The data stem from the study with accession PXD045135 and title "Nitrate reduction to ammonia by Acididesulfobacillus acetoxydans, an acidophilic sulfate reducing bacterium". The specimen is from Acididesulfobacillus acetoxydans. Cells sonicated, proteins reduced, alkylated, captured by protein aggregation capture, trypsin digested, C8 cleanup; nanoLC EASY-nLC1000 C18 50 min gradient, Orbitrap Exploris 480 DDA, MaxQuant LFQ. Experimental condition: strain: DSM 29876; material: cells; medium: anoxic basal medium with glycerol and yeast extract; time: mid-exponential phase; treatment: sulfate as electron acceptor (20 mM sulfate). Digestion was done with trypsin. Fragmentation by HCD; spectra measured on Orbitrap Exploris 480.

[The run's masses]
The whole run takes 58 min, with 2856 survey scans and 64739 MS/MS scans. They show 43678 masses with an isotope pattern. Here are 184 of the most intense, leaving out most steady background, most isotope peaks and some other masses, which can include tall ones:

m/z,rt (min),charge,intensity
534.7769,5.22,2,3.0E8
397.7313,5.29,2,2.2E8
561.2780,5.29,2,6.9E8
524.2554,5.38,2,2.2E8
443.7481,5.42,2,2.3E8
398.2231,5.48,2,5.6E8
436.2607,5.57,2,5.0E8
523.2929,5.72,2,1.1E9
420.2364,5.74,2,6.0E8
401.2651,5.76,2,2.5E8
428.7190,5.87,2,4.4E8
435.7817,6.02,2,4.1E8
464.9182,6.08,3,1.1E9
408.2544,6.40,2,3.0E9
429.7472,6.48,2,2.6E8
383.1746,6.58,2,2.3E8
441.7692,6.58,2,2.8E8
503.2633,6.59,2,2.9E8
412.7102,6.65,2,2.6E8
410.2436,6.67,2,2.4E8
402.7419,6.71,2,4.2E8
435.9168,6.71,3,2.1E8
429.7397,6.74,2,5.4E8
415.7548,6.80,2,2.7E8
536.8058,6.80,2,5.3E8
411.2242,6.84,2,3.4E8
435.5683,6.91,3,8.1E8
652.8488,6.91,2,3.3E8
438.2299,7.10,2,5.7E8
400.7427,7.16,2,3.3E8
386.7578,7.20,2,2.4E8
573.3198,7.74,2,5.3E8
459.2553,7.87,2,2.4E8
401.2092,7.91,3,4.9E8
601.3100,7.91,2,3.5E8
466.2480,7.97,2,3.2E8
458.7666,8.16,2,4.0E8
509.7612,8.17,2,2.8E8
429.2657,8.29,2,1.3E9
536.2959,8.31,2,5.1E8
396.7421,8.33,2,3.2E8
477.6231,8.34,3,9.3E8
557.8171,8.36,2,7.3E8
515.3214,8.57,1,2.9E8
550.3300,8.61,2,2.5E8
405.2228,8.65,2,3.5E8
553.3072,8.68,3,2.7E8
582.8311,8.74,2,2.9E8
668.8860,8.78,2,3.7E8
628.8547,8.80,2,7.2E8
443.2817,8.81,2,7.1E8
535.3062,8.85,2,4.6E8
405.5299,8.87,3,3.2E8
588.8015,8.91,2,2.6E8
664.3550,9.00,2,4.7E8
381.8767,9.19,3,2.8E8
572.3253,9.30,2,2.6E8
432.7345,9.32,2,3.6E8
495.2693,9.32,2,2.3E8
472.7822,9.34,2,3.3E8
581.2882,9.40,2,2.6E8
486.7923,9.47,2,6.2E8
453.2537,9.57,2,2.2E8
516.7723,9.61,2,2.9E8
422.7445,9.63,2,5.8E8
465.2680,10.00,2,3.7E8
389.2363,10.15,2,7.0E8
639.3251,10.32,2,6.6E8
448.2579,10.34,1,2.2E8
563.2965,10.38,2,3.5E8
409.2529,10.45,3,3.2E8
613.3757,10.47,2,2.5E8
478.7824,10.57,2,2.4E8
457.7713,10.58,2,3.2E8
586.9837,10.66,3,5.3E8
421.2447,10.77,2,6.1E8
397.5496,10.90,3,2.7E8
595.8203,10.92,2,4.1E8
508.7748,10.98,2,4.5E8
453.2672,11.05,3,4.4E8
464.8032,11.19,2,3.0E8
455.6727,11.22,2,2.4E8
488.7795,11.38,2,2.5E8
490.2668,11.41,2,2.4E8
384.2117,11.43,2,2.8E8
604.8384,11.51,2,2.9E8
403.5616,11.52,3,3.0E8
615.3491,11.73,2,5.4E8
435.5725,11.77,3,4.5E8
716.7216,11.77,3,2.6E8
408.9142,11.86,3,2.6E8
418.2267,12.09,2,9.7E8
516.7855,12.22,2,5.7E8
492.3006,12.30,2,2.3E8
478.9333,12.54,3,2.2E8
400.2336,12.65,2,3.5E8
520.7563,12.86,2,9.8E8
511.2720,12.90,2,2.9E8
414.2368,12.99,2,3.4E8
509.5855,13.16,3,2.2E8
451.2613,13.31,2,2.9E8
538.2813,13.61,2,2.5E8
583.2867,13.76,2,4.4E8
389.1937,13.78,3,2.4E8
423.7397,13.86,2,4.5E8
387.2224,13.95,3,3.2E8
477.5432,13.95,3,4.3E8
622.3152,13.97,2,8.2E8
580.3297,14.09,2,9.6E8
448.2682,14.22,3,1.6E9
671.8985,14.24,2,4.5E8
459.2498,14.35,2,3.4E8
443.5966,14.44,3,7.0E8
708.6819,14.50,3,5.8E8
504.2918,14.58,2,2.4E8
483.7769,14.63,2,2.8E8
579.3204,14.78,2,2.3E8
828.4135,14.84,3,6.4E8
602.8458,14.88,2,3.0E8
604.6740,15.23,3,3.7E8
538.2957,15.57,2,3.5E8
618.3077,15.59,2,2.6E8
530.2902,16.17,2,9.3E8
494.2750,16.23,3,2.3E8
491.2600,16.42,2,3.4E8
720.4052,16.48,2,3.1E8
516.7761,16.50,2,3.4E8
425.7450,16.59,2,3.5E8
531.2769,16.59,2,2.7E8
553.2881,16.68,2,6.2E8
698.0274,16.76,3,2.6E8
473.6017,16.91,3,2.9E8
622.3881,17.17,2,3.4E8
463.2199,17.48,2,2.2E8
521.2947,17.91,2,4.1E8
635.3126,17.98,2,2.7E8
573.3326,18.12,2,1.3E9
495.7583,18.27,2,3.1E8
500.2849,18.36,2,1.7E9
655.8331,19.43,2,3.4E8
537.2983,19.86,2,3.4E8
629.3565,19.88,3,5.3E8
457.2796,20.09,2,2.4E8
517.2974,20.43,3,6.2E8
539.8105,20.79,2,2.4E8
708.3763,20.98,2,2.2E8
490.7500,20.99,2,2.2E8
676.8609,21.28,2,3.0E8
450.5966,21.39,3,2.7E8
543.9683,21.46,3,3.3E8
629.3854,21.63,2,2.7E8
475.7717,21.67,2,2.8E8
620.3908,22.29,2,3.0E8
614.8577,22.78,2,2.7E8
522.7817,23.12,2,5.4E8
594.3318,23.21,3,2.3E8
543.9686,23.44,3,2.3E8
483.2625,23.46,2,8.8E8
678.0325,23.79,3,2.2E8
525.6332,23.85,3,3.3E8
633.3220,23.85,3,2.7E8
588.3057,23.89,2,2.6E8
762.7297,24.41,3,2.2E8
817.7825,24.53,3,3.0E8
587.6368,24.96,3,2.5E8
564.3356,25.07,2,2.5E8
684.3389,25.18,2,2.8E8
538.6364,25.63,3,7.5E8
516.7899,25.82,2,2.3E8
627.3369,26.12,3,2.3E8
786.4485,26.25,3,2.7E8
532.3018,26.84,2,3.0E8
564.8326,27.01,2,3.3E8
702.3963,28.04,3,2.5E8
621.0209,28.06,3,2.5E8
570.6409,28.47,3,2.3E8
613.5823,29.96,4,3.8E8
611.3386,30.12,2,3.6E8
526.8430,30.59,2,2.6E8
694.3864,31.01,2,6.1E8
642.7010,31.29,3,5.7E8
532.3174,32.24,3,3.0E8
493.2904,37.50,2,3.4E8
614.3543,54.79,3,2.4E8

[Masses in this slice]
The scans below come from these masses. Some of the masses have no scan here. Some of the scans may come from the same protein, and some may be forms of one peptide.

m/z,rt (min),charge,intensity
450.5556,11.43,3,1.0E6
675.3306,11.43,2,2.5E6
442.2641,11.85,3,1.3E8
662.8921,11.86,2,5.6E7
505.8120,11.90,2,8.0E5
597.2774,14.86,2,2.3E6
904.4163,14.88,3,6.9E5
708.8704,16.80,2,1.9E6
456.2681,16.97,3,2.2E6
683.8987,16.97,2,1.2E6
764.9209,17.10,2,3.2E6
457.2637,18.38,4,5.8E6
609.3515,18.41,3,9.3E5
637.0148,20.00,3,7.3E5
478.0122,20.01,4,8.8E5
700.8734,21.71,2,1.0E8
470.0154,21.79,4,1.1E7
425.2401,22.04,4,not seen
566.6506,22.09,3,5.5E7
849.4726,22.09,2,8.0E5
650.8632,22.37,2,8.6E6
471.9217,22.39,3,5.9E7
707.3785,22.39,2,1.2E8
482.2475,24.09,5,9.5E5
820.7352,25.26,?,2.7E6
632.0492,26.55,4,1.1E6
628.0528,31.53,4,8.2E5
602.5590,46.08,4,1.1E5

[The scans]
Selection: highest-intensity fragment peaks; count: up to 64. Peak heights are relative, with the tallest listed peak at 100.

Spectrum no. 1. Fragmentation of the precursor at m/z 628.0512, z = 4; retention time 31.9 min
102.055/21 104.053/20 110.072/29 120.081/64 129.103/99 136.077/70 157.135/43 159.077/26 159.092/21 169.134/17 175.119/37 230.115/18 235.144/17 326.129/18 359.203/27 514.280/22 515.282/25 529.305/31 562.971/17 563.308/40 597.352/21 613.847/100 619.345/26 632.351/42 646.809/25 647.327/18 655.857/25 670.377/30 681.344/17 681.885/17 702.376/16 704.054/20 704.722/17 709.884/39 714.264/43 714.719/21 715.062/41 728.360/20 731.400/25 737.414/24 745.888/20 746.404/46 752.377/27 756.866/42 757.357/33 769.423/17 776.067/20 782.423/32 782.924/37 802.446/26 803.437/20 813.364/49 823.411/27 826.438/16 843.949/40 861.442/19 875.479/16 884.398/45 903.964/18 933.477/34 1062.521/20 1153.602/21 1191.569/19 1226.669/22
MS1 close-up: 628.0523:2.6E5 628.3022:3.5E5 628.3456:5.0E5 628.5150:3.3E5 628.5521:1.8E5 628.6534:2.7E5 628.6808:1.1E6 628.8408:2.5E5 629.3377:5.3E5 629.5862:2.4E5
Candidate sequences:
- AHNFDEVALGYTEEMAVEEAKR, probability 90%
Fragment matches: 175.12 (y1), 731.40 (y6), 802.45 (y7), 933.48 (y8), 1062.52 (y9), 1191.57 (y10), 646.81 (y11^2), 756.87 (y13^2), 813.36 (b7), 884.40 (b8), 102.06 (imm E), 104.05 (imm M), 110.07 (imm H), 120.08 (imm F), 136.08 (imm Y)

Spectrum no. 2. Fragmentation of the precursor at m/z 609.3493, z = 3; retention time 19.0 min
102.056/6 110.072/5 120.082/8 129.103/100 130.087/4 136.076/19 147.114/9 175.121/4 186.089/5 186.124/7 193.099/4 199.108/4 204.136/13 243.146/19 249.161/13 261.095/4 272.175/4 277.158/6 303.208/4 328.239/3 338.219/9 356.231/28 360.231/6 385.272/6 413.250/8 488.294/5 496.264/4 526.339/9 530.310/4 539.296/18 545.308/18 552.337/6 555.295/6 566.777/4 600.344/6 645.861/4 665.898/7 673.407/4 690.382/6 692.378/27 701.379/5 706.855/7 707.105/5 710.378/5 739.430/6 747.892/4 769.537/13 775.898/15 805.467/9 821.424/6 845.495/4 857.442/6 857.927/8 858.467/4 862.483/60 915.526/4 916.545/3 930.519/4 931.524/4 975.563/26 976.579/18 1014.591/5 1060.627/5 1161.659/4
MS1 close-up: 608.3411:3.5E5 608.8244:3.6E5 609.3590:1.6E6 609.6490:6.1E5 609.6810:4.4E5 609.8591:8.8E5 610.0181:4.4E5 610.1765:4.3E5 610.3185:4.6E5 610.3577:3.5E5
Candidate sequences:
- GYKFPEYATPIKVGKK, probability 90%
Fragment matches: 147.11 (y1), 769.54 (y7), 385.27 (y7^2), 665.90 (y12^2), 739.43 (y13^2), 496.26 (b4), 129.10 (y1-H2O), 130.09 (y1-NH3), 193.10 (a2), 102.06 (imm E), 120.08 (imm F), 136.08 (imm Y)

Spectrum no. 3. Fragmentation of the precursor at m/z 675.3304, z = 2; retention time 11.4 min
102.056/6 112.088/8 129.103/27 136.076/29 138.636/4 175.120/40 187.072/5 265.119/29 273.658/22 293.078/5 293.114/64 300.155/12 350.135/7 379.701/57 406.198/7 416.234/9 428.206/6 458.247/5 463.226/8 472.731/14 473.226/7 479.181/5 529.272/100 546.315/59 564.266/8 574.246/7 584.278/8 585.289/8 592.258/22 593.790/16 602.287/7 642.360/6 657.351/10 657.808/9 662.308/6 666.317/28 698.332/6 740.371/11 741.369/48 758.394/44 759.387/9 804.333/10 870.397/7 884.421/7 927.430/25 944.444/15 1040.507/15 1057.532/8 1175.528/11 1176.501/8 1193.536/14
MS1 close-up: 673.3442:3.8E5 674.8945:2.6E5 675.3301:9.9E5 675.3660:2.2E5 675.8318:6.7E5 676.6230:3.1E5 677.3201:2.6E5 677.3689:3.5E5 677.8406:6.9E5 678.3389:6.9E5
Candidate sequences:
- YELGEPDASGRR, probability 99%
Fragment matches: 175.12 (y1), 546.32 (y5), 758.39 (y7), 379.70 (y7^2), 944.44 (y9), 472.73 (y9^2), 1057.53 (y10), 529.27 (y10^2), 593.79 (y11^2), 293.11 (b2), 406.20 (b3), 463.23 (b4), 592.26 (b5), 804.33 (b7), 1175.53 (b11), 458.25 (y4-NH3), 740.37 (y7-H2O), 741.37 (y7-NH3), 870.40 (y8-NH3), 927.43 (y9-NH3), 1040.51 (y10-NH3), 585.29 (y11-NH3^2), 574.25 (b5-H2O), 265.12 (a2), 564.27 (a5), 666.32 (prec-H2O^2), 187.07 (internal GE), 300.16 (internal ELG), 584.28 (internal PDASGR), 102.06 (imm E), 112.09 (imm R-NH3), 136.08 (imm Y)

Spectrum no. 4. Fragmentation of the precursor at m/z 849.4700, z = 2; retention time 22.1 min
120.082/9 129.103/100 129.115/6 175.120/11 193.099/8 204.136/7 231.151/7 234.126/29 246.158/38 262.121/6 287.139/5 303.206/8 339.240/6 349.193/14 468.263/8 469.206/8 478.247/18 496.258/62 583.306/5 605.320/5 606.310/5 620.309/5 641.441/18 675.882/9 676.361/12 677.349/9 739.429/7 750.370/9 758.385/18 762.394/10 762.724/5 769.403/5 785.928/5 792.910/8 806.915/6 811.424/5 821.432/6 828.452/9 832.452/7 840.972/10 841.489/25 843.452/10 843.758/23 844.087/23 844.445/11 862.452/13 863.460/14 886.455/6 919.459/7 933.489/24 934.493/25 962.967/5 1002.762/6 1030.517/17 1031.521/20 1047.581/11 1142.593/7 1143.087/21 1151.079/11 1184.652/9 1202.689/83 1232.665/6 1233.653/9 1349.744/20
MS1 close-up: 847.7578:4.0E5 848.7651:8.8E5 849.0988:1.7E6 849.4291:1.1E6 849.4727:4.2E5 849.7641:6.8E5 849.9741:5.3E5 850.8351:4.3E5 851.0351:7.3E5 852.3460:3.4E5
Candidate sequences:
- GYKFPEYATPIKVGK, probability 90%
Fragment matches: 204.14 (y2), 303.21 (y3), 641.44 (y6), 1202.69 (y11), 1349.74 (y12), 739.43 (y13^2), 349.19 (b3), 496.26 (b4), 129.10 (y1-H2O), 478.25 (b4-H2O), 193.10 (a2), 468.26 (a4), 840.97 (prec-NH3^2), 339.24 (internal PIK), 120.08 (imm F)

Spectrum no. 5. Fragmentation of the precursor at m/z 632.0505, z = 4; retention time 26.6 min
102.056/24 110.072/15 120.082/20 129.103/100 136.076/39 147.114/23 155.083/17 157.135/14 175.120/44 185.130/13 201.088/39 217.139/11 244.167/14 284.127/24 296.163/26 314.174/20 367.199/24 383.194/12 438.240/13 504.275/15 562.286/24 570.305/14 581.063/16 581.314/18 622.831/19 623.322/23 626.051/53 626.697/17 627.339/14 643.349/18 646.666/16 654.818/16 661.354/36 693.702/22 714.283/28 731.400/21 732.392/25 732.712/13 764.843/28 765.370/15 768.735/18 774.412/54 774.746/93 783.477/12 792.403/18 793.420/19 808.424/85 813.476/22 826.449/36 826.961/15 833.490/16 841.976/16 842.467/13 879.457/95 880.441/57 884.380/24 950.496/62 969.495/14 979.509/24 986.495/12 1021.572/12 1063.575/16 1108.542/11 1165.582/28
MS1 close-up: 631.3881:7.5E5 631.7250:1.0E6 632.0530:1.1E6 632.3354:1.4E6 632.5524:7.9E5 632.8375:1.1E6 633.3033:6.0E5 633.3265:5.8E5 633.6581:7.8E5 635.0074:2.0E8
Compared with scan 1, this peptide measures about 16.00 Da heavier. The peaks in common include scan 1's b8, y1 and y6. Shifted by that mass, divided by the ion's charge: that scan's y11^2 to 654.82.
Candidate sequences:
- AHNFDEVALGYTEEM(ox)AVEEAKR, probability 90%
Fragment matches: 175.12 (y1), 731.40 (y6), 654.82 (y11^2), 764.84 (y13^2), 714.28 (b6), 884.38 (b8), 102.06 (imm E), 110.07 (imm H), 120.08 (imm F), 136.08 (imm Y)

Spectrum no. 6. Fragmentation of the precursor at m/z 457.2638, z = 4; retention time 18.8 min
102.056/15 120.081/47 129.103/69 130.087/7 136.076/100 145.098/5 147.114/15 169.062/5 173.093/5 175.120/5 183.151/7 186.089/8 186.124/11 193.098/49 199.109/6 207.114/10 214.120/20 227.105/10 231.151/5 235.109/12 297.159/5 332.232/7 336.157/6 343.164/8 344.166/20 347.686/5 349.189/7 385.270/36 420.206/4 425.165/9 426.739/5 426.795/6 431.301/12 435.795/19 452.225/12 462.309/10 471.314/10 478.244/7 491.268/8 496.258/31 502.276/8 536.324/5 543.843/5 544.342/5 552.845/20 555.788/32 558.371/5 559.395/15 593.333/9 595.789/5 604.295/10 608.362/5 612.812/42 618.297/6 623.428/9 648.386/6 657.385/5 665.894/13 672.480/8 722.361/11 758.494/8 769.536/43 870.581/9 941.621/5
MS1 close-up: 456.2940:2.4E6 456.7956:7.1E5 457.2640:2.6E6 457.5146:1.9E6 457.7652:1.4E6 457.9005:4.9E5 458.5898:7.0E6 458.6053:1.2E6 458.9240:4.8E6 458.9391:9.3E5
The same neutral mass as scan 2, at another charge and at about the same time. The peaks in common include that scan's b4, y1, y7, y7^2 and y12^2.
Candidate sequences:
- GYKFPEYATPIKVGKK, probability 99%
Fragment matches: 147.11 (y1), 332.23 (y3), 431.30 (y4), 559.40 (y5), 672.48 (y6), 769.54 (y7), 385.27 (y7^2), 870.58 (y8), 435.80 (y8^2), 941.62 (y9), 471.31 (y9^2), 552.85 (y10^2), 665.89 (y12^2), 349.19 (b3), 496.26 (b4), 297.16 (b5^2), 722.36 (b6), 129.10 (y1-H2O), 130.09 (y1-NH3), 462.31 (y9-H2O^2), 543.84 (y10-H2O^2), 608.36 (y11-H2O^2), 657.39 (y12-NH3^2), 478.24 (b4-H2O), 193.10 (a2), 145.10 (internal AT-CO), 173.09 (internal AT), 186.12 (internal GK), 199.11 (internal TP), 207.11 (internal YA-CO), 227.11 (internal PE), 235.11 (internal YA), 336.16 (internal YAT), 623.43 (internal PIKVGK), 102.06 (imm E), 120.08 (imm F), 136.08 (imm Y), 544.34 (y10-H2O^2 iso1)

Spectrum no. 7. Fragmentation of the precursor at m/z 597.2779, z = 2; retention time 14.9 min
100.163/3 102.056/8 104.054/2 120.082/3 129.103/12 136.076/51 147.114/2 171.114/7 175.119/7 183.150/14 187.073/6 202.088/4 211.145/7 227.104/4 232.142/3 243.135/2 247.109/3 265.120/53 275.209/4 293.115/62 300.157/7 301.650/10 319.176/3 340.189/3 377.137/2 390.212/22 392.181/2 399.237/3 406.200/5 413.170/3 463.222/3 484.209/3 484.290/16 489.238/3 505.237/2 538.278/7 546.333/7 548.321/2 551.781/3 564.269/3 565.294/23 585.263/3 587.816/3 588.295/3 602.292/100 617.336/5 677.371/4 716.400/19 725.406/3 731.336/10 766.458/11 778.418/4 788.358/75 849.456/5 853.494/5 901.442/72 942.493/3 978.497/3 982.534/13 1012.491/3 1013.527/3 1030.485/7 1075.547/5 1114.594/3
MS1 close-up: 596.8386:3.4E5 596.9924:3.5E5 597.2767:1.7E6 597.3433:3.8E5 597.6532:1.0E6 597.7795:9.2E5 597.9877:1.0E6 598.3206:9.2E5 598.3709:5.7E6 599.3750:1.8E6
Against scan 3, the neutral mass is about 156.11 Da lighter. The peaks in common include that scan's b2, b3, b4 and y1. Moved by the same mass, divided by the ion's charge: that scan's y5 to 390.21 (y4 here), y7 to 602.29 (y6 here), y7^2 to 301.65 (y6^2 here), y10 to 901.44 (y9 here).
Candidate sequences:
- YELGEPDASGR, probability 99%
Fragment matches: 175.12 (y1), 232.14 (y2), 319.18 (y3), 390.21 (y4), 505.24 (y5), 602.29 (y6), 301.65 (y6^2), 731.34 (y7), 788.36 (y8), 901.44 (y9), 1030.49 (y10), 293.12 (b2), 406.20 (b3), 463.22 (b4), 585.26 (y6-NH3), 265.12 (a2), 171.11 (internal LG), 187.07 (internal GE), 227.10 (internal EP), 243.14 (internal EL), 300.16 (internal ELG), 413.17 (internal EPDA), 102.06 (imm E), 136.08 (imm Y)
Probably mixed in: KPVYEVPEATMAAEKK (3+, m/z 597.65): 147.11 (y1), 275.21 (y2), 617.34 (b5), 677.37 (y6), 716.40 (b6), 778.42 (y7), 849.46 (y8), 942.49 (b8), 978.50 (y9), 1075.55 (y10)

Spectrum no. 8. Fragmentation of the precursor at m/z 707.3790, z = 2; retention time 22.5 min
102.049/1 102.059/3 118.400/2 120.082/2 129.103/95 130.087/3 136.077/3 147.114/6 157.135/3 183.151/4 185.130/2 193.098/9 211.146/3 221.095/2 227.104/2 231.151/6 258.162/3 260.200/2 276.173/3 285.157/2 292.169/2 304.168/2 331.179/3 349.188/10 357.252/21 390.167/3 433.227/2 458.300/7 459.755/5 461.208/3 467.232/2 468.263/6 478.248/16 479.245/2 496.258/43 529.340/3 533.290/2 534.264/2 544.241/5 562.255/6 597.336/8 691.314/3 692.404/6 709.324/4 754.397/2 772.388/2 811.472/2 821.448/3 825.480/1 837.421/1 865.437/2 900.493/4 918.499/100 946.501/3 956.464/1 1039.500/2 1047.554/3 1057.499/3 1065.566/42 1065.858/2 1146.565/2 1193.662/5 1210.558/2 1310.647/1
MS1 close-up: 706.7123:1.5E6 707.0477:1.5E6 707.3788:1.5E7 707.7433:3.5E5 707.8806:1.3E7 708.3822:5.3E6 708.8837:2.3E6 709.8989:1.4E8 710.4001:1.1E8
Compared with scan 4, the neutral mass is about 284.18 Da lighter. The peaks in common include scan 4's b3 and b4. Moved by the same mass, divided by the ion's charge: scan 4's y6 to 357.25 (y3 here), y11 to 918.50 (y8 here), y12 to 1065.57 (y9 here), y13^2 to 597.34 (y10^2 here).
Candidate sequences:
- GYKFPEYATPIK, probability 99%
Fragment matches: 147.11 (y1), 260.20 (y2), 357.25 (y3), 458.30 (y4), 529.34 (y5), 692.40 (y6), 821.45 (y7), 918.50 (y8), 459.76 (y8^2), 1065.57 (y9), 533.29 (y9^2), 1193.66 (y10), 597.34 (y10^2), 221.10 (b2), 349.19 (b3), 496.26 (b4), 956.46 (b8), 1057.50 (b9), 129.10 (y1-H2O), 130.09 (y1-NH3), 900.49 (y8-H2O), 1047.55 (y9-H2O), 331.18 (b3-H2O), 478.25 (b4-H2O), 1039.50 (b9-H2O), 193.10 (a2), 468.26 (a4), 183.15 (internal PI-CO), 211.15 (internal PI), 227.10 (internal PE), 276.17 (internal KF), 292.17 (internal YK), 390.17 (internal PEY), 461.21 (internal PEYA), 562.26 (internal PEYAT), 120.08 (imm F), 136.08 (imm Y)

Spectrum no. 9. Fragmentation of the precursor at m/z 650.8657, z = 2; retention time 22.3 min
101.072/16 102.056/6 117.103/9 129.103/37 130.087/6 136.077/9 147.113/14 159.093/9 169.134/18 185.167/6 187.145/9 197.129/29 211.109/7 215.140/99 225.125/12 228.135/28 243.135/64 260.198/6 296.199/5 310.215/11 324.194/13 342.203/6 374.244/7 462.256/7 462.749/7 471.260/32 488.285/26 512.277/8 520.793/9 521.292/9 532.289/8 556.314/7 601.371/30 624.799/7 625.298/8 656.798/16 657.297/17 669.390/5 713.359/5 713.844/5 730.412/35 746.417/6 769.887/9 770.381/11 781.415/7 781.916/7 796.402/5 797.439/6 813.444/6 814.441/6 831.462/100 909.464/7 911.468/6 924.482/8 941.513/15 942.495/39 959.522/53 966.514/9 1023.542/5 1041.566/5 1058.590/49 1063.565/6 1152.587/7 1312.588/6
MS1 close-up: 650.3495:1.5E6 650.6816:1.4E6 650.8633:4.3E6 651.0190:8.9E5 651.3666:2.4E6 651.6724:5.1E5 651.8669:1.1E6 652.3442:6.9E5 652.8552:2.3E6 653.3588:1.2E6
Candidate sequences:
- EIVQTEINNLK, probability 99%
Fragment matches: 147.11 (y1), 260.20 (y2), 374.24 (y3), 488.29 (y4), 601.37 (y5), 730.41 (y6), 831.46 (y7), 959.52 (y8), 1058.59 (y9), 243.14 (b2), 342.20 (b3), 813.44 (b7), 129.10 (y1-H2O), 130.09 (y1-NH3), 471.26 (y4-NH3), 814.44 (y7-NH3), 941.51 (y8-H2O), 942.50 (y8-NH3), 1041.57 (y9-NH3), 520.79 (y9-H2O^2), 225.13 (b2-H2O), 324.19 (b3-H2O), 909.46 (b8-H2O), 102.06 (a1), 215.14 (a2), 228.14 (internal VQ), 101.07 (imm Q), 521.29 (y9-H2O^2 iso1)

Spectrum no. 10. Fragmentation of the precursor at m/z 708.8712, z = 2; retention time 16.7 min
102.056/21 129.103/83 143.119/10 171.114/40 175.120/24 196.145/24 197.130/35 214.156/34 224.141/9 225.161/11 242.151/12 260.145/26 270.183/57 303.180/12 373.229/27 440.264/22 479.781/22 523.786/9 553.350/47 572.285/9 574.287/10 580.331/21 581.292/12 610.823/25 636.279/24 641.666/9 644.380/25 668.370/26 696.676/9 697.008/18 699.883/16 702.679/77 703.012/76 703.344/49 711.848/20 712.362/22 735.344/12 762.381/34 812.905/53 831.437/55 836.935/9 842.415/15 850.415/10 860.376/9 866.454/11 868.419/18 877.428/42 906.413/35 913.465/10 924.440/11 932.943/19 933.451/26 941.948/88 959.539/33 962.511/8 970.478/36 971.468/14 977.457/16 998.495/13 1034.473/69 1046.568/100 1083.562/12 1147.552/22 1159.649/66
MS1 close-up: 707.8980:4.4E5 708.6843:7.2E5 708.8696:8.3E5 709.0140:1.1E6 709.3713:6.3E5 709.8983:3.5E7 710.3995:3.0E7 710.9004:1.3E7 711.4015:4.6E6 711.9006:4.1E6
Candidate sequences:
- VAVLGAGNVAM(ox)DGAR, probability 99%
Fragment matches: 175.12 (y1), 303.18 (y3), 636.28 (y6), 735.34 (y7), 906.41 (y9), 977.46 (y10), 1034.47 (y11), 1147.55 (y12), 574.29 (y12^2), 171.11 (b2), 270.18 (b3), 572.29 (y6-CH4SO), 842.42 (y9-CH4SO), 970.48 (y11-CH4SO), 1083.56 (y12-CH4SO), 143.12 (a2)

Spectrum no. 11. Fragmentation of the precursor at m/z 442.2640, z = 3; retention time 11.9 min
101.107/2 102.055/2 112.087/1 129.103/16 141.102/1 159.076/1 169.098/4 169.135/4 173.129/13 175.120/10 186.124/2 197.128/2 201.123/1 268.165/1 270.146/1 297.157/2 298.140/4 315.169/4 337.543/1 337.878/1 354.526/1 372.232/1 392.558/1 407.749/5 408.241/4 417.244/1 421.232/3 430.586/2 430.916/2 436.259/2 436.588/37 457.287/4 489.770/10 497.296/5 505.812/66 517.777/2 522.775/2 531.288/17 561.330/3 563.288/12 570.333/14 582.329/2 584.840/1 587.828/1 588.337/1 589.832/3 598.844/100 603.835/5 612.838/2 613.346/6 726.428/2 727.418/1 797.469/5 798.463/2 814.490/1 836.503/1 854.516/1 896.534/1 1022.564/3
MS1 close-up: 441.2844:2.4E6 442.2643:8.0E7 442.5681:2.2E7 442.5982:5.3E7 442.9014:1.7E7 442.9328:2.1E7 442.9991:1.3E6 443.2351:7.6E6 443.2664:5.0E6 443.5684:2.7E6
Candidate sequences:
- KGEPVAIGRLER, probability 99%
Fragment matches: 175.12 (y1), 417.24 (y3), 372.23 (y6^2), 814.49 (y7), 407.75 (y7^2), 457.29 (y8^2), 505.81 (y9^2), 337.54 (y9^3), 570.33 (y10^2), 598.84 (y11^2), 186.12 (b2), 315.17 (b3), 582.33 (b6), 613.35 (y5-NH3), 726.43 (y6-NH3), 797.47 (y7-NH3), 896.53 (y8-NH3), 497.30 (y9-NH3^2), 561.33 (y10-H2O^2), 589.83 (y11-H2O^2), 169.10 (b2-NH3), 297.16 (b3-H2O), 298.14 (b3-NH3), 101.11 (a1), 436.26 (prec-H2O^3), 436.59 (prec-NH3^3), 169.14 (internal PV-CO), 197.13 (internal PV), 268.17 (internal PVA), 102.06 (imm E), 112.09 (imm R-NH3), 337.88 (y9^3 iso1)

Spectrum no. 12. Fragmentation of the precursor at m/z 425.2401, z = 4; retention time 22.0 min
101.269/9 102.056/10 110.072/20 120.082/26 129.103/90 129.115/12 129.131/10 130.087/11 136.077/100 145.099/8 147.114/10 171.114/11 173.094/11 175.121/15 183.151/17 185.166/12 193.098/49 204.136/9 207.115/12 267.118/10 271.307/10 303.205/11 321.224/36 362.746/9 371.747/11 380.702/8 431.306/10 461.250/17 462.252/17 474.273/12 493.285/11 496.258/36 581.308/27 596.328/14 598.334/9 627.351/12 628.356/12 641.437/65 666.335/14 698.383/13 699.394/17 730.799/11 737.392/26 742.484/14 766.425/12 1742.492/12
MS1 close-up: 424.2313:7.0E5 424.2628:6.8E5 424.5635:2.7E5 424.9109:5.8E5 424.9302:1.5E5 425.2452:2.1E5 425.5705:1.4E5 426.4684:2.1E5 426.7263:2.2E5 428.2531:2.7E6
The same neutral mass as scan 4, in a different charge state and at about the same time. The peaks in common include scan 4's b4, y2, y3 and y6.
Candidate sequences:
- GYKFPEYATPIKVGK, probability 99%
Fragment matches: 147.11 (y1), 204.14 (y2), 303.21 (y3), 431.31 (y4), 641.44 (y6), 321.22 (y6^2), 742.48 (y7), 371.75 (y7^2), 493.29 (y13^3), 496.26 (b4), 698.38 (b12^2), 129.10 (y1-H2O), 130.09 (y1-NH3), 362.75 (y7-H2O^2), 193.10 (a2), 145.10 (internal AT-CO), 173.09 (internal AT), 102.06 (imm E), 120.08 (imm F), 136.08 (imm Y)

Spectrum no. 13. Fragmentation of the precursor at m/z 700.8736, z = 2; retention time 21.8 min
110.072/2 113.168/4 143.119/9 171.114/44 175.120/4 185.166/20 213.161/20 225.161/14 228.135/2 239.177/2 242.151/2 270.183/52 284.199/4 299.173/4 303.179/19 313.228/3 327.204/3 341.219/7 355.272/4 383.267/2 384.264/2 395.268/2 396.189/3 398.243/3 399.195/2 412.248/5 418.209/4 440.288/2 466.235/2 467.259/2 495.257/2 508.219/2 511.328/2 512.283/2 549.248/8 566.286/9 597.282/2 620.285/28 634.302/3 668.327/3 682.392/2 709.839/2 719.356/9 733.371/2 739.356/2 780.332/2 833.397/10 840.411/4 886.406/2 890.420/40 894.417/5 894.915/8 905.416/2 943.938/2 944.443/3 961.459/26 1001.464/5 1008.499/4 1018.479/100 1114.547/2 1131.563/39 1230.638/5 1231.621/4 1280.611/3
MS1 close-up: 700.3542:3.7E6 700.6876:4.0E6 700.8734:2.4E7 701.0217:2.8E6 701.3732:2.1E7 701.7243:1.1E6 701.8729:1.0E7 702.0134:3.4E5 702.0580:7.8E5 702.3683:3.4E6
Relative to scan 10, the neutral mass is about 16.00 Da lighter. Recurring here: scan 10's b2, b3, y1 and y3. Moved by the same mass: that scan's y6 to 620.29, y7 to 719.36, y9 to 890.42, y10 to 961.46, y11 to 1018.48.
Candidate sequences:
- VAVLGAGNVAMDGAR, probability 99%
Fragment matches: 175.12 (y1), 303.18 (y3), 418.21 (y4), 549.25 (y5), 620.29 (y6), 719.36 (y7), 833.40 (y8), 890.42 (y9), 961.46 (y10), 1018.48 (y11), 1131.56 (y12), 566.29 (y12^2), 1230.64 (y13), 171.11 (b2), 270.18 (b3), 383.27 (b4), 440.29 (b5), 511.33 (b6), 682.39 (b8), 1114.55 (y12-NH3), 143.12 (a2), 355.27 (a4), 242.15 (internal LGA), 284.20 (internal AVL), 299.17 (internal LGAG), 341.22 (internal AVLG)
Probably mixed in: VIVPDSAHGTNPATAAMAGYR (3+, m/z 700.35): 213.16 (b2), 597.28 (y5), 668.33 (y6), 739.36 (y7), 840.41 (y8), 1008.50 (y10), 1280.61 (y13)

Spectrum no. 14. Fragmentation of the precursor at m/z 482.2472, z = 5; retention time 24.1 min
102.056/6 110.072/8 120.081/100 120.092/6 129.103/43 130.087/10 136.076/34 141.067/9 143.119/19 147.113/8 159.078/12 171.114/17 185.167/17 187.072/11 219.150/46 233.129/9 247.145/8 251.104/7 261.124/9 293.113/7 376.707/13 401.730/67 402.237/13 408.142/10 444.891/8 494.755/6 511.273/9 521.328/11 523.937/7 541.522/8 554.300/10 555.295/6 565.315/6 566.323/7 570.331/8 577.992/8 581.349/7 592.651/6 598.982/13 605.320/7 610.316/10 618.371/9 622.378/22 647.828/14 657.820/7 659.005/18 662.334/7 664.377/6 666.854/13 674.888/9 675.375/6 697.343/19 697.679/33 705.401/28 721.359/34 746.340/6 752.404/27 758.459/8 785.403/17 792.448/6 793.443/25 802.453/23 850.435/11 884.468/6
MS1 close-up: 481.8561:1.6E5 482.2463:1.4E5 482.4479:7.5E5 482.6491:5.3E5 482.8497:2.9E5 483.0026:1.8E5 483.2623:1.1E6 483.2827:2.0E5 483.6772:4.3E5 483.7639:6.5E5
Candidate sequences:
- FVADYEIKFGESHGEKPAPTGK, probability 99%
Fragment matches: 147.11 (y1), 402.24 (y4), 570.33 (y6), 884.47 (y9), 511.27 (y10^2), 647.83 (y13^2), 721.36 (y14^2), 785.40 (y15^2), 523.94 (y15^3), 659.01 (y18^3), 697.34 (y19^3), 247.15 (b2), 129.10 (y1-H2O), 130.09 (y1-NH3), 610.32 (y12-H2O^2), 219.15 (a2), 408.14 (internal DYE), 102.06 (imm E), 110.07 (imm H), 120.08 (imm F), 136.08 (imm Y), 697.68 (y19^3 iso1)

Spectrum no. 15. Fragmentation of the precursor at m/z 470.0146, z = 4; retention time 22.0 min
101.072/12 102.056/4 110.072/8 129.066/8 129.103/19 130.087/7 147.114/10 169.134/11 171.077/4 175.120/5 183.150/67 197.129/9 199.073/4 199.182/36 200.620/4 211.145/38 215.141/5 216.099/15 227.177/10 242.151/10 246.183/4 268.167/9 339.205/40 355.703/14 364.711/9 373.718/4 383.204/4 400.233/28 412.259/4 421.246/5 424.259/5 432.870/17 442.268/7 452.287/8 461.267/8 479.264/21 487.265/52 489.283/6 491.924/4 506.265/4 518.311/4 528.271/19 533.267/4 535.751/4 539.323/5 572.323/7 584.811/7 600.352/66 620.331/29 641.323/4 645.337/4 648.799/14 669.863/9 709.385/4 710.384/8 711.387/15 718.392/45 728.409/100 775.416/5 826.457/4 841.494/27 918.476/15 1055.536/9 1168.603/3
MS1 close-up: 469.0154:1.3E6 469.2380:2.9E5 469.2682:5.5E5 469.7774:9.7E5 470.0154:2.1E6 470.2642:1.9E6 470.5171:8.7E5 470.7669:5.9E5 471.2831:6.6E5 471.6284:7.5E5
Candidate sequences:
- LLTNPVALHGDEKGWVK, probability 99%
Fragment matches: 147.11 (y1), 246.18 (y2), 489.28 (y4), 373.72 (y6^2), 918.48 (y8), 1055.54 (y9), 528.27 (y9^2), 1168.60 (y10), 584.81 (y10^2), 620.33 (y11^2), 669.86 (y12^2), 718.39 (y13^2), 479.26 (y13^3), 775.42 (y14^2), 227.18 (b2), 442.27 (b4), 539.32 (b5), 129.10 (y1-H2O), 130.09 (y1-NH3), 600.35 (y5-NH3), 728.41 (y6-H2O), 364.71 (y6-H2O^2), 709.39 (y13-H2O^2), 424.26 (b4-H2O), 199.18 (a2), 169.13 (internal PV-CO), 197.13 (internal PV), 215.14 (internal LT), 216.10 (internal TN), 268.17 (internal PVA), 518.31 (internal PVALH), 102.06 (imm E), 110.07 (imm H)

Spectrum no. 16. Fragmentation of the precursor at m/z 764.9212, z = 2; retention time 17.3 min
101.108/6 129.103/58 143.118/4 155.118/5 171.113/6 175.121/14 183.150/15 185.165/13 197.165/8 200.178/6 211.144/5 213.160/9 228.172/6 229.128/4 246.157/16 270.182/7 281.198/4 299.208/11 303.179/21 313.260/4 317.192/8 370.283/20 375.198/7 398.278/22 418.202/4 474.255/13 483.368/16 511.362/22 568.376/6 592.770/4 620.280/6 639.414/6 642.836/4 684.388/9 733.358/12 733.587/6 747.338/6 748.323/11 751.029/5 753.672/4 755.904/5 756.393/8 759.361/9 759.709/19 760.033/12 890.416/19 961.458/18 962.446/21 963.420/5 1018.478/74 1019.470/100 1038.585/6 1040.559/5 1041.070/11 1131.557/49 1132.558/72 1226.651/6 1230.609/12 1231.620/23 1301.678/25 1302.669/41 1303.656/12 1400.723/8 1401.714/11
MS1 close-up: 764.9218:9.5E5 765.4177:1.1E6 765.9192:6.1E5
Compared with scan 13, the neutral mass is about 128.10 Da heavier. The peaks in common include that scan's y1, y3, y4, y6, y9, y10, y11 and y12. Shifted by that mass: scan 13's b2 to 299.21 (b3 here), b3 to 398.28 (b4 here), b4 to 511.36 (b5 here), b5 to 568.38 (b6 here), b6 to 639.41 (b7 here).
Candidate sequences:
- KVAVLGAGNVAMDGAR, probability 99%
Fragment matches: 175.12 (y1), 246.16 (y2), 303.18 (y3), 418.20 (y4), 620.28 (y6), 890.42 (y9), 961.46 (y10), 1018.48 (y11), 1131.56 (y12), 1230.61 (y13), 1301.68 (y14), 1400.72 (y15), 228.17 (b2), 299.21 (b3), 398.28 (b4), 511.36 (b5), 568.38 (b6), 639.41 (b7), 1226.65 (b13), 229.13 (y2-NH3), 211.14 (b2-NH3), 281.20 (b3-H2O), 101.11 (a1), 200.18 (a2), 370.28 (a4), 483.37 (a5), 755.90 (prec-H2O^2), 756.39 (prec-NH3^2), 270.18 (internal VAV)

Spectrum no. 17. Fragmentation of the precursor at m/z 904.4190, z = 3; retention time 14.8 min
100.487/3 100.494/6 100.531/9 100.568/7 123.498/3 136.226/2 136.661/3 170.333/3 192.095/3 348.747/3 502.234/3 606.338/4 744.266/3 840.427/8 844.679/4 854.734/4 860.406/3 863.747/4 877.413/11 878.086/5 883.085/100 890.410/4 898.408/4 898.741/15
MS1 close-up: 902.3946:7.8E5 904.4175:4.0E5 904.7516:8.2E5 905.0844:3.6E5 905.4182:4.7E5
Candidate sequences:
- SREEM(ox)PARAEEAHHAEEEGINFR, probability 60%
Fragment matches: 606.34 (y5), 502.23 (b4), 883.09 (prec-CH4SO^3), 898.41 (prec-H2O^3), 898.74 (prec-NH3^3)

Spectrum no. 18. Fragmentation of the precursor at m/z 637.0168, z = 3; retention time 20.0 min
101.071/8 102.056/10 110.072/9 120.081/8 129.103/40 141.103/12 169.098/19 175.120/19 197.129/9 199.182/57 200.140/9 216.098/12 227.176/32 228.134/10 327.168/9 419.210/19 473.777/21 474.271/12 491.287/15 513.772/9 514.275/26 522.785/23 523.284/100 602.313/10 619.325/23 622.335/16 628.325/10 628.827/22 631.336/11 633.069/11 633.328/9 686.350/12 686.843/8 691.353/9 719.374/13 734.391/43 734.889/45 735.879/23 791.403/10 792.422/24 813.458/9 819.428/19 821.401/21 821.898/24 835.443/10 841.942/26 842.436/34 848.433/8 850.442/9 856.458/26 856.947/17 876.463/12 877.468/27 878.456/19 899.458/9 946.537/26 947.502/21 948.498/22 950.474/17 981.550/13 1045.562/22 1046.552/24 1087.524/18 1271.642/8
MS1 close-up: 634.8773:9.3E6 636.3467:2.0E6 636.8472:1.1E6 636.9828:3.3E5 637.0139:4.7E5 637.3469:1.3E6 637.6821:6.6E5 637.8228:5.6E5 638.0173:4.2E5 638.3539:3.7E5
Candidate sequences:
- LLTNPVALHGDEKGW(diox)VK, probability 35%
Fragment matches: 950.47 (y8), 1087.52 (y9), 1271.64 (y11), 734.39 (y13^2), 791.40 (y14^2), 841.94 (y15^2), 227.18 (b2), 129.10 (y1-H2O), 622.34 (b12-NH3^2), 199.18 (a2), 631.34 (prec-NH3^3), 102.06 (imm E), 110.07 (imm H), 734.89 (y13^2 iso1), 842.44 (y15^2 iso1)

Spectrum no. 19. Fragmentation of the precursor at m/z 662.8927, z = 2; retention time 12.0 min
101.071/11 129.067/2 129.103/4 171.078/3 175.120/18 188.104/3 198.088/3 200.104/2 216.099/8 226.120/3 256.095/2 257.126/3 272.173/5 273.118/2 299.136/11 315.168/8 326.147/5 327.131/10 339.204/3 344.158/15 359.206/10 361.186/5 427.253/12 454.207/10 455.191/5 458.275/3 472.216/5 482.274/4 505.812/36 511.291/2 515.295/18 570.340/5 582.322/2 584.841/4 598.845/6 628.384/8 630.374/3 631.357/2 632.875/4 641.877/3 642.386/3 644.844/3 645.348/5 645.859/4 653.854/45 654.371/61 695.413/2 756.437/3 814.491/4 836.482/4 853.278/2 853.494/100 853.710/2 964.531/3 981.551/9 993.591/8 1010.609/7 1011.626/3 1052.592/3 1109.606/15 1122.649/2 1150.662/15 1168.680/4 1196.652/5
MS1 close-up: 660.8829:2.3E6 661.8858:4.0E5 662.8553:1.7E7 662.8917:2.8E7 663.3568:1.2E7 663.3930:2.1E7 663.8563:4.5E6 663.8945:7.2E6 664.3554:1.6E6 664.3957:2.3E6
Same neutral mass as scan 11, at another charge and at about the same time. Recurring here: scan 11's b3, b6, y1, y7, y9^2, y10^2 and y11^2.
Candidate sequences:
- KGEPVAIGRLER, probability 99%
Fragment matches: 175.12 (y1), 630.37 (y5), 814.49 (y7), 1010.61 (y9), 505.81 (y9^2), 570.34 (y10^2), 598.85 (y11^2), 315.17 (b3), 511.29 (b5), 582.32 (b6), 695.41 (b7), 1150.66 (b11), 993.59 (y9-NH3), 339.20 (b7-H2O^2), 654.37 (prec-NH3^2)
Probably mixed in: QSGAQPQLGVSPR (2+, m/z 662.86): 216.10 (b2), 272.17 (y2), 273.12 (b3), 344.16 (b4), 359.21 (y3), 458.28 (y4), 472.22 (b5), 515.30 (y5), 628.38 (y6), 756.44 (y7), 853.49 (y8), 981.55 (y9), 1052.59 (y10), 1109.61 (y11), 1196.65 (y12)

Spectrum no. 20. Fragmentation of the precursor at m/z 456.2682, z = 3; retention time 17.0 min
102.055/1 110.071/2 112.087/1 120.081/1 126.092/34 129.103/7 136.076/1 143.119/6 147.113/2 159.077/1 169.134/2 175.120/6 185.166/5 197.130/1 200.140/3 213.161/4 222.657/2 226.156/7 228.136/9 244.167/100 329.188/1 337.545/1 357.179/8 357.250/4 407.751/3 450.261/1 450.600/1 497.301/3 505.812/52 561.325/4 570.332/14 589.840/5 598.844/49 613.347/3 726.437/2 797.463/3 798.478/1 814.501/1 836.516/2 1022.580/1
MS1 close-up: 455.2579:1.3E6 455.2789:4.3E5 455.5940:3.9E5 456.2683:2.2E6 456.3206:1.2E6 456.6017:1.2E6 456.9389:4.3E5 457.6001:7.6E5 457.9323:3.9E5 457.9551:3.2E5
Against scan 19, this peptide measures about 42.01 Da heavier. Recurring here: scan 19's y1, y7, y9^2, y10^2 and y11^2. Shifted by that mass: scan 19's b3 to 357.18.
Candidate sequences:
- K(ac)GEPVAIGRLER, probability 90%
Fragment matches: 175.12 (y1), 814.50 (y7), 407.75 (y7^2), 505.81 (y9^2), 337.55 (y9^3), 570.33 (y10^2), 598.84 (y11^2), 228.14 (b2), 357.18 (b3), 613.35 (y5-NH3), 726.44 (y6-NH3), 797.46 (y7-NH3), 497.30 (y9-NH3^2), 561.33 (y10-H2O^2), 589.84 (y11-H2O^2), 143.12 (a1), 200.14 (a2), 450.26 (prec-H2O^3), 169.13 (internal PV-CO), 197.13 (internal PV), 102.06 (imm E), 112.09 (imm R-NH3), 126.09 (imm K(ac)-NH3), 450.60 (prec-H2O^3 iso1)

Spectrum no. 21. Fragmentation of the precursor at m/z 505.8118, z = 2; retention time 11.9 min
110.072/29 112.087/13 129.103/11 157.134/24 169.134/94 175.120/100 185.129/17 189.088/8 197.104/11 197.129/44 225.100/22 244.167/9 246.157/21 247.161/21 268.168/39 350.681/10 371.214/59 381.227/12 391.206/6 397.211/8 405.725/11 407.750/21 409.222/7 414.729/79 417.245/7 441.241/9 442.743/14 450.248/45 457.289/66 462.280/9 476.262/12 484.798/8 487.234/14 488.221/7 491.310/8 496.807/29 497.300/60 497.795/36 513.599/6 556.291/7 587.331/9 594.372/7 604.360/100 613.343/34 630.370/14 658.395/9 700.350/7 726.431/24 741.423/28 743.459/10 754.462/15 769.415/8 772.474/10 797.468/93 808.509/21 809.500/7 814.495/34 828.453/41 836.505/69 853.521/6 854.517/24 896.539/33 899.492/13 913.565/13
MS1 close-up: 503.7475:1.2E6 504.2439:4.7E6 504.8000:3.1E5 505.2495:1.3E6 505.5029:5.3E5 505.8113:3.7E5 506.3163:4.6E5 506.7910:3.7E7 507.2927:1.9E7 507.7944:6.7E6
Against scan 11, the neutral mass is about 314.16 Da lighter. Recurring here: that scan's y1, y3, y7, y7^2 and y8^2. Moved by the same mass: scan 11's b6 to 268.17 (b3 here).
Candidate sequences:
- PVAIGRLER, probability 99%
Fragment matches: 175.12 (y1), 417.25 (y3), 630.37 (y5), 743.46 (y6), 814.50 (y7), 407.75 (y7^2), 913.57 (y8), 457.29 (y8^2), 197.13 (b2), 268.17 (b3), 594.37 (b6), 836.51 (b8), 613.34 (y5-NH3), 726.43 (y6-NH3), 797.47 (y7-NH3), 896.54 (y8-NH3), 169.13 (a2), 808.51 (a8), 496.81 (prec-H2O^2), 497.30 (prec-NH3^2), 157.13 (internal AI-CO), 185.13 (internal AI), 112.09 (imm R-NH3)

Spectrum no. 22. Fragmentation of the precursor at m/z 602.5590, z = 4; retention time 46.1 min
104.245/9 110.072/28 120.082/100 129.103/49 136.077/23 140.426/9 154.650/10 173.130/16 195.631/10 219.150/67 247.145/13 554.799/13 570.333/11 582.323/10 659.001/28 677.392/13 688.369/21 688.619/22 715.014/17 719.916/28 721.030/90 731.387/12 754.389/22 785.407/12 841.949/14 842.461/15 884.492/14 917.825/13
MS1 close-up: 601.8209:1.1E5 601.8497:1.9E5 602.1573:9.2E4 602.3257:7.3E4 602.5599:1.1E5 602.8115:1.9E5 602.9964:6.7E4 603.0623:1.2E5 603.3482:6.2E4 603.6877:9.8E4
The same neutral mass as scan 14, in a different charge state, but 22 min later. Recurring here: that scan's b2, y6, y15^2 and y18^3.
Candidate sequences:
- FVADYEIKFGESHGEKPAPTGK, probability 90%
Fragment matches: 570.33 (y6), 884.49 (y9), 554.80 (y11^2), 785.41 (y15^2), 841.95 (y16^2), 659.00 (y18^3), 721.03 (y20^3), 247.15 (b2), 129.10 (y1-H2O), 219.15 (a2), 110.07 (imm H), 120.08 (imm F), 136.08 (imm Y)

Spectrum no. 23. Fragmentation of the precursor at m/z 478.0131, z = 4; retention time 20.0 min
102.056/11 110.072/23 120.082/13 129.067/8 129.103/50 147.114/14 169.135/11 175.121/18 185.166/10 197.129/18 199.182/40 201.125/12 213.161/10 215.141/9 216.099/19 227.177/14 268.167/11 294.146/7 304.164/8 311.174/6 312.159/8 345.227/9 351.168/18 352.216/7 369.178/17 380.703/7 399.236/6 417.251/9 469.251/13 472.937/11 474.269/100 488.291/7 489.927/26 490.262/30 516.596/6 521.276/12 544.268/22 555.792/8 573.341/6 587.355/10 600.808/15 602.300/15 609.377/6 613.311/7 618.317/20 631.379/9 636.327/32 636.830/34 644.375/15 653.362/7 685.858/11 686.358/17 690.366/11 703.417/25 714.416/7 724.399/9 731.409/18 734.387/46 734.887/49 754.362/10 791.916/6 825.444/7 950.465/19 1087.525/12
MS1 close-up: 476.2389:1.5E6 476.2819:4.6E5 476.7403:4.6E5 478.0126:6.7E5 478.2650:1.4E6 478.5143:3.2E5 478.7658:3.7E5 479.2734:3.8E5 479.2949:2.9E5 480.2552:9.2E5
Compared with scan 15, the neutral mass is about 31.99 Da heavier. Shared peaks include scan 15's b2 and y1. Shifted by that mass, divided by the ion's charge: that scan's y4 to 521.28, y8 to 950.47, y9 to 1087.53, y9^2 to 544.27, y10^2 to 600.81.
Candidate sequences:
- LLTNPVALHGDEKGW(diox)VK, probability 85%
Fragment matches: 147.11 (y1), 521.28 (y4), 950.47 (y8), 1087.53 (y9), 544.27 (y9^2), 600.81 (y10^2), 636.33 (y11^2), 685.86 (y12^2), 734.39 (y13^2), 489.93 (y13^3), 227.18 (b2), 129.10 (y1-H2O), 380.70 (y6-H2O^2), 199.18 (a2), 268.17 (internal PVA), 311.17 (internal NPV), 102.06 (imm E), 110.07 (imm H), 490.26 (y13^3 iso1), 636.83 (y11^2 iso1), 686.36 (y12^2 iso1), 734.89 (y13^2 iso1)

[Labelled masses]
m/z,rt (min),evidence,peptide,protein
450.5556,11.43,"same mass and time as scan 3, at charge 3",YELGEPDASGRR,Ferredoxin-NADP+ reductase (A0A8S0VXP4)
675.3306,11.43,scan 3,YELGEPDASGRR,Ferredoxin-NADP+ reductase (A0A8S0VXP4)
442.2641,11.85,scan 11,KGEPVAIGRLER,Ferredoxin-NADP+ reductase (A0A8S0VXP4)
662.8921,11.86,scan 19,KGEPVAIGRLER,Ferredoxin-NADP+ reductase (A0A8S0VXP4)
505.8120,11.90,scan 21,PVAIGRLER,Ferredoxin-NADP+ reductase (A0A8S0VXP4)
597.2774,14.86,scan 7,YELGEPDASGR,Ferredoxin-NADP+ reductase (A0A8S0VXP4)
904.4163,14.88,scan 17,SREEM(ox)PARAEEAHHAEEEGINFR (uncertain),"Ferredoxin-NADP+ reductase (A0A8S0VXP4), if the peptide is right"
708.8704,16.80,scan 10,VAVLGAGNVAM(ox)DGAR,Ferredoxin-NADP+ reductase (A0A8S0VXP4)
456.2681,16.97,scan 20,K(ac)GEPVAIGRLER,Ferredoxin-NADP+ reductase (A0A8S0VXP4)
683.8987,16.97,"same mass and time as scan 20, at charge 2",K(ac)GEPVAIGRLER,Ferredoxin-NADP+ reductase (A0A8S0VXP4)
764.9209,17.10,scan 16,KVAVLGAGNVAMDGAR,Ferredoxin-NADP+ reductase (A0A8S0VXP4)
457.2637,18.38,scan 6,GYKFPEYATPIKVGKK,Ferredoxin-NADP+ reductase (A0A8S0VXP4)
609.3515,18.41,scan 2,GYKFPEYATPIKVGKK,Ferredoxin-NADP+ reductase (A0A8S0VXP4)
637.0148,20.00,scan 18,LLTNPVALHGDEKGW(diox)VK (only a guess),"Ferredoxin-NADP+ reductase (A0A8S0VXP4), if the peptide is right"
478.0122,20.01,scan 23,LLTNPVALHGDEKGW(diox)VK,Ferredoxin-NADP+ reductase (A0A8S0VXP4)
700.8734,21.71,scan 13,VAVLGAGNVAMDGAR,Ferredoxin-NADP+ reductase (A0A8S0VXP4)
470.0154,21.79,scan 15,LLTNPVALHGDEKGWVK,Ferredoxin-NADP+ reductase (A0A8S0VXP4)
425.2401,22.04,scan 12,GYKFPEYATPIKVGK,Ferredoxin-NADP+ reductase (A0A8S0VXP4)
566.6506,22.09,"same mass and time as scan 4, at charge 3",GYKFPEYATPIKVGK,Ferredoxin-NADP+ reductase (A0A8S0VXP4)
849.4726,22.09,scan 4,GYKFPEYATPIKVGK,Ferredoxin-NADP+ reductase (A0A8S0VXP4)
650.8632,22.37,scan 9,EIVQTEINNLK,Ferredoxin-NADP+ reductase (A0A8S0VXP4)
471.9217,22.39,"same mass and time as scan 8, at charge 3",GYKFPEYATPIK,Ferredoxin-NADP+ reductase (A0A8S0VXP4)
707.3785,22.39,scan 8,GYKFPEYATPIK,Ferredoxin-NADP+ reductase (A0A8S0VXP4)
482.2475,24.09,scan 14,FVADYEIKFGESHGEKPAPTGK,Ferredoxin-NADP+ reductase (A0A8S0VXP4)
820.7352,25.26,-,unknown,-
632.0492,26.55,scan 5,AHNFDEVALGYTEEM(ox)AVEEAKR,Ferredoxin-NADP+ reductase (A0A8S0VXP4)
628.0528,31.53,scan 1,AHNFDEVALGYTEEMAVEEAKR,Ferredoxin-NADP+ reductase (A0A8S0VXP4)
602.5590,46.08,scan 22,FVADYEIKFGESHGEKPAPTGK,Ferredoxin-NADP+ reductase (A0A8S0VXP4)

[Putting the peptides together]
- Scans 1, 2, 3, 4, 5, 6, 7, 8, 9, 10, 11, 12, 13, 14, 15, 16, 19, 20, 21, 22 and 23: 13 peptides of Ferredoxin-NADP+ reductase (DEACI_2509, A0A8S0VXP4). These scans cover residues 19-40, 107-140, 190-200, 267-297, 337-353 and 360-371 of its 467 residues. Scans 17 and 18 may belong here too.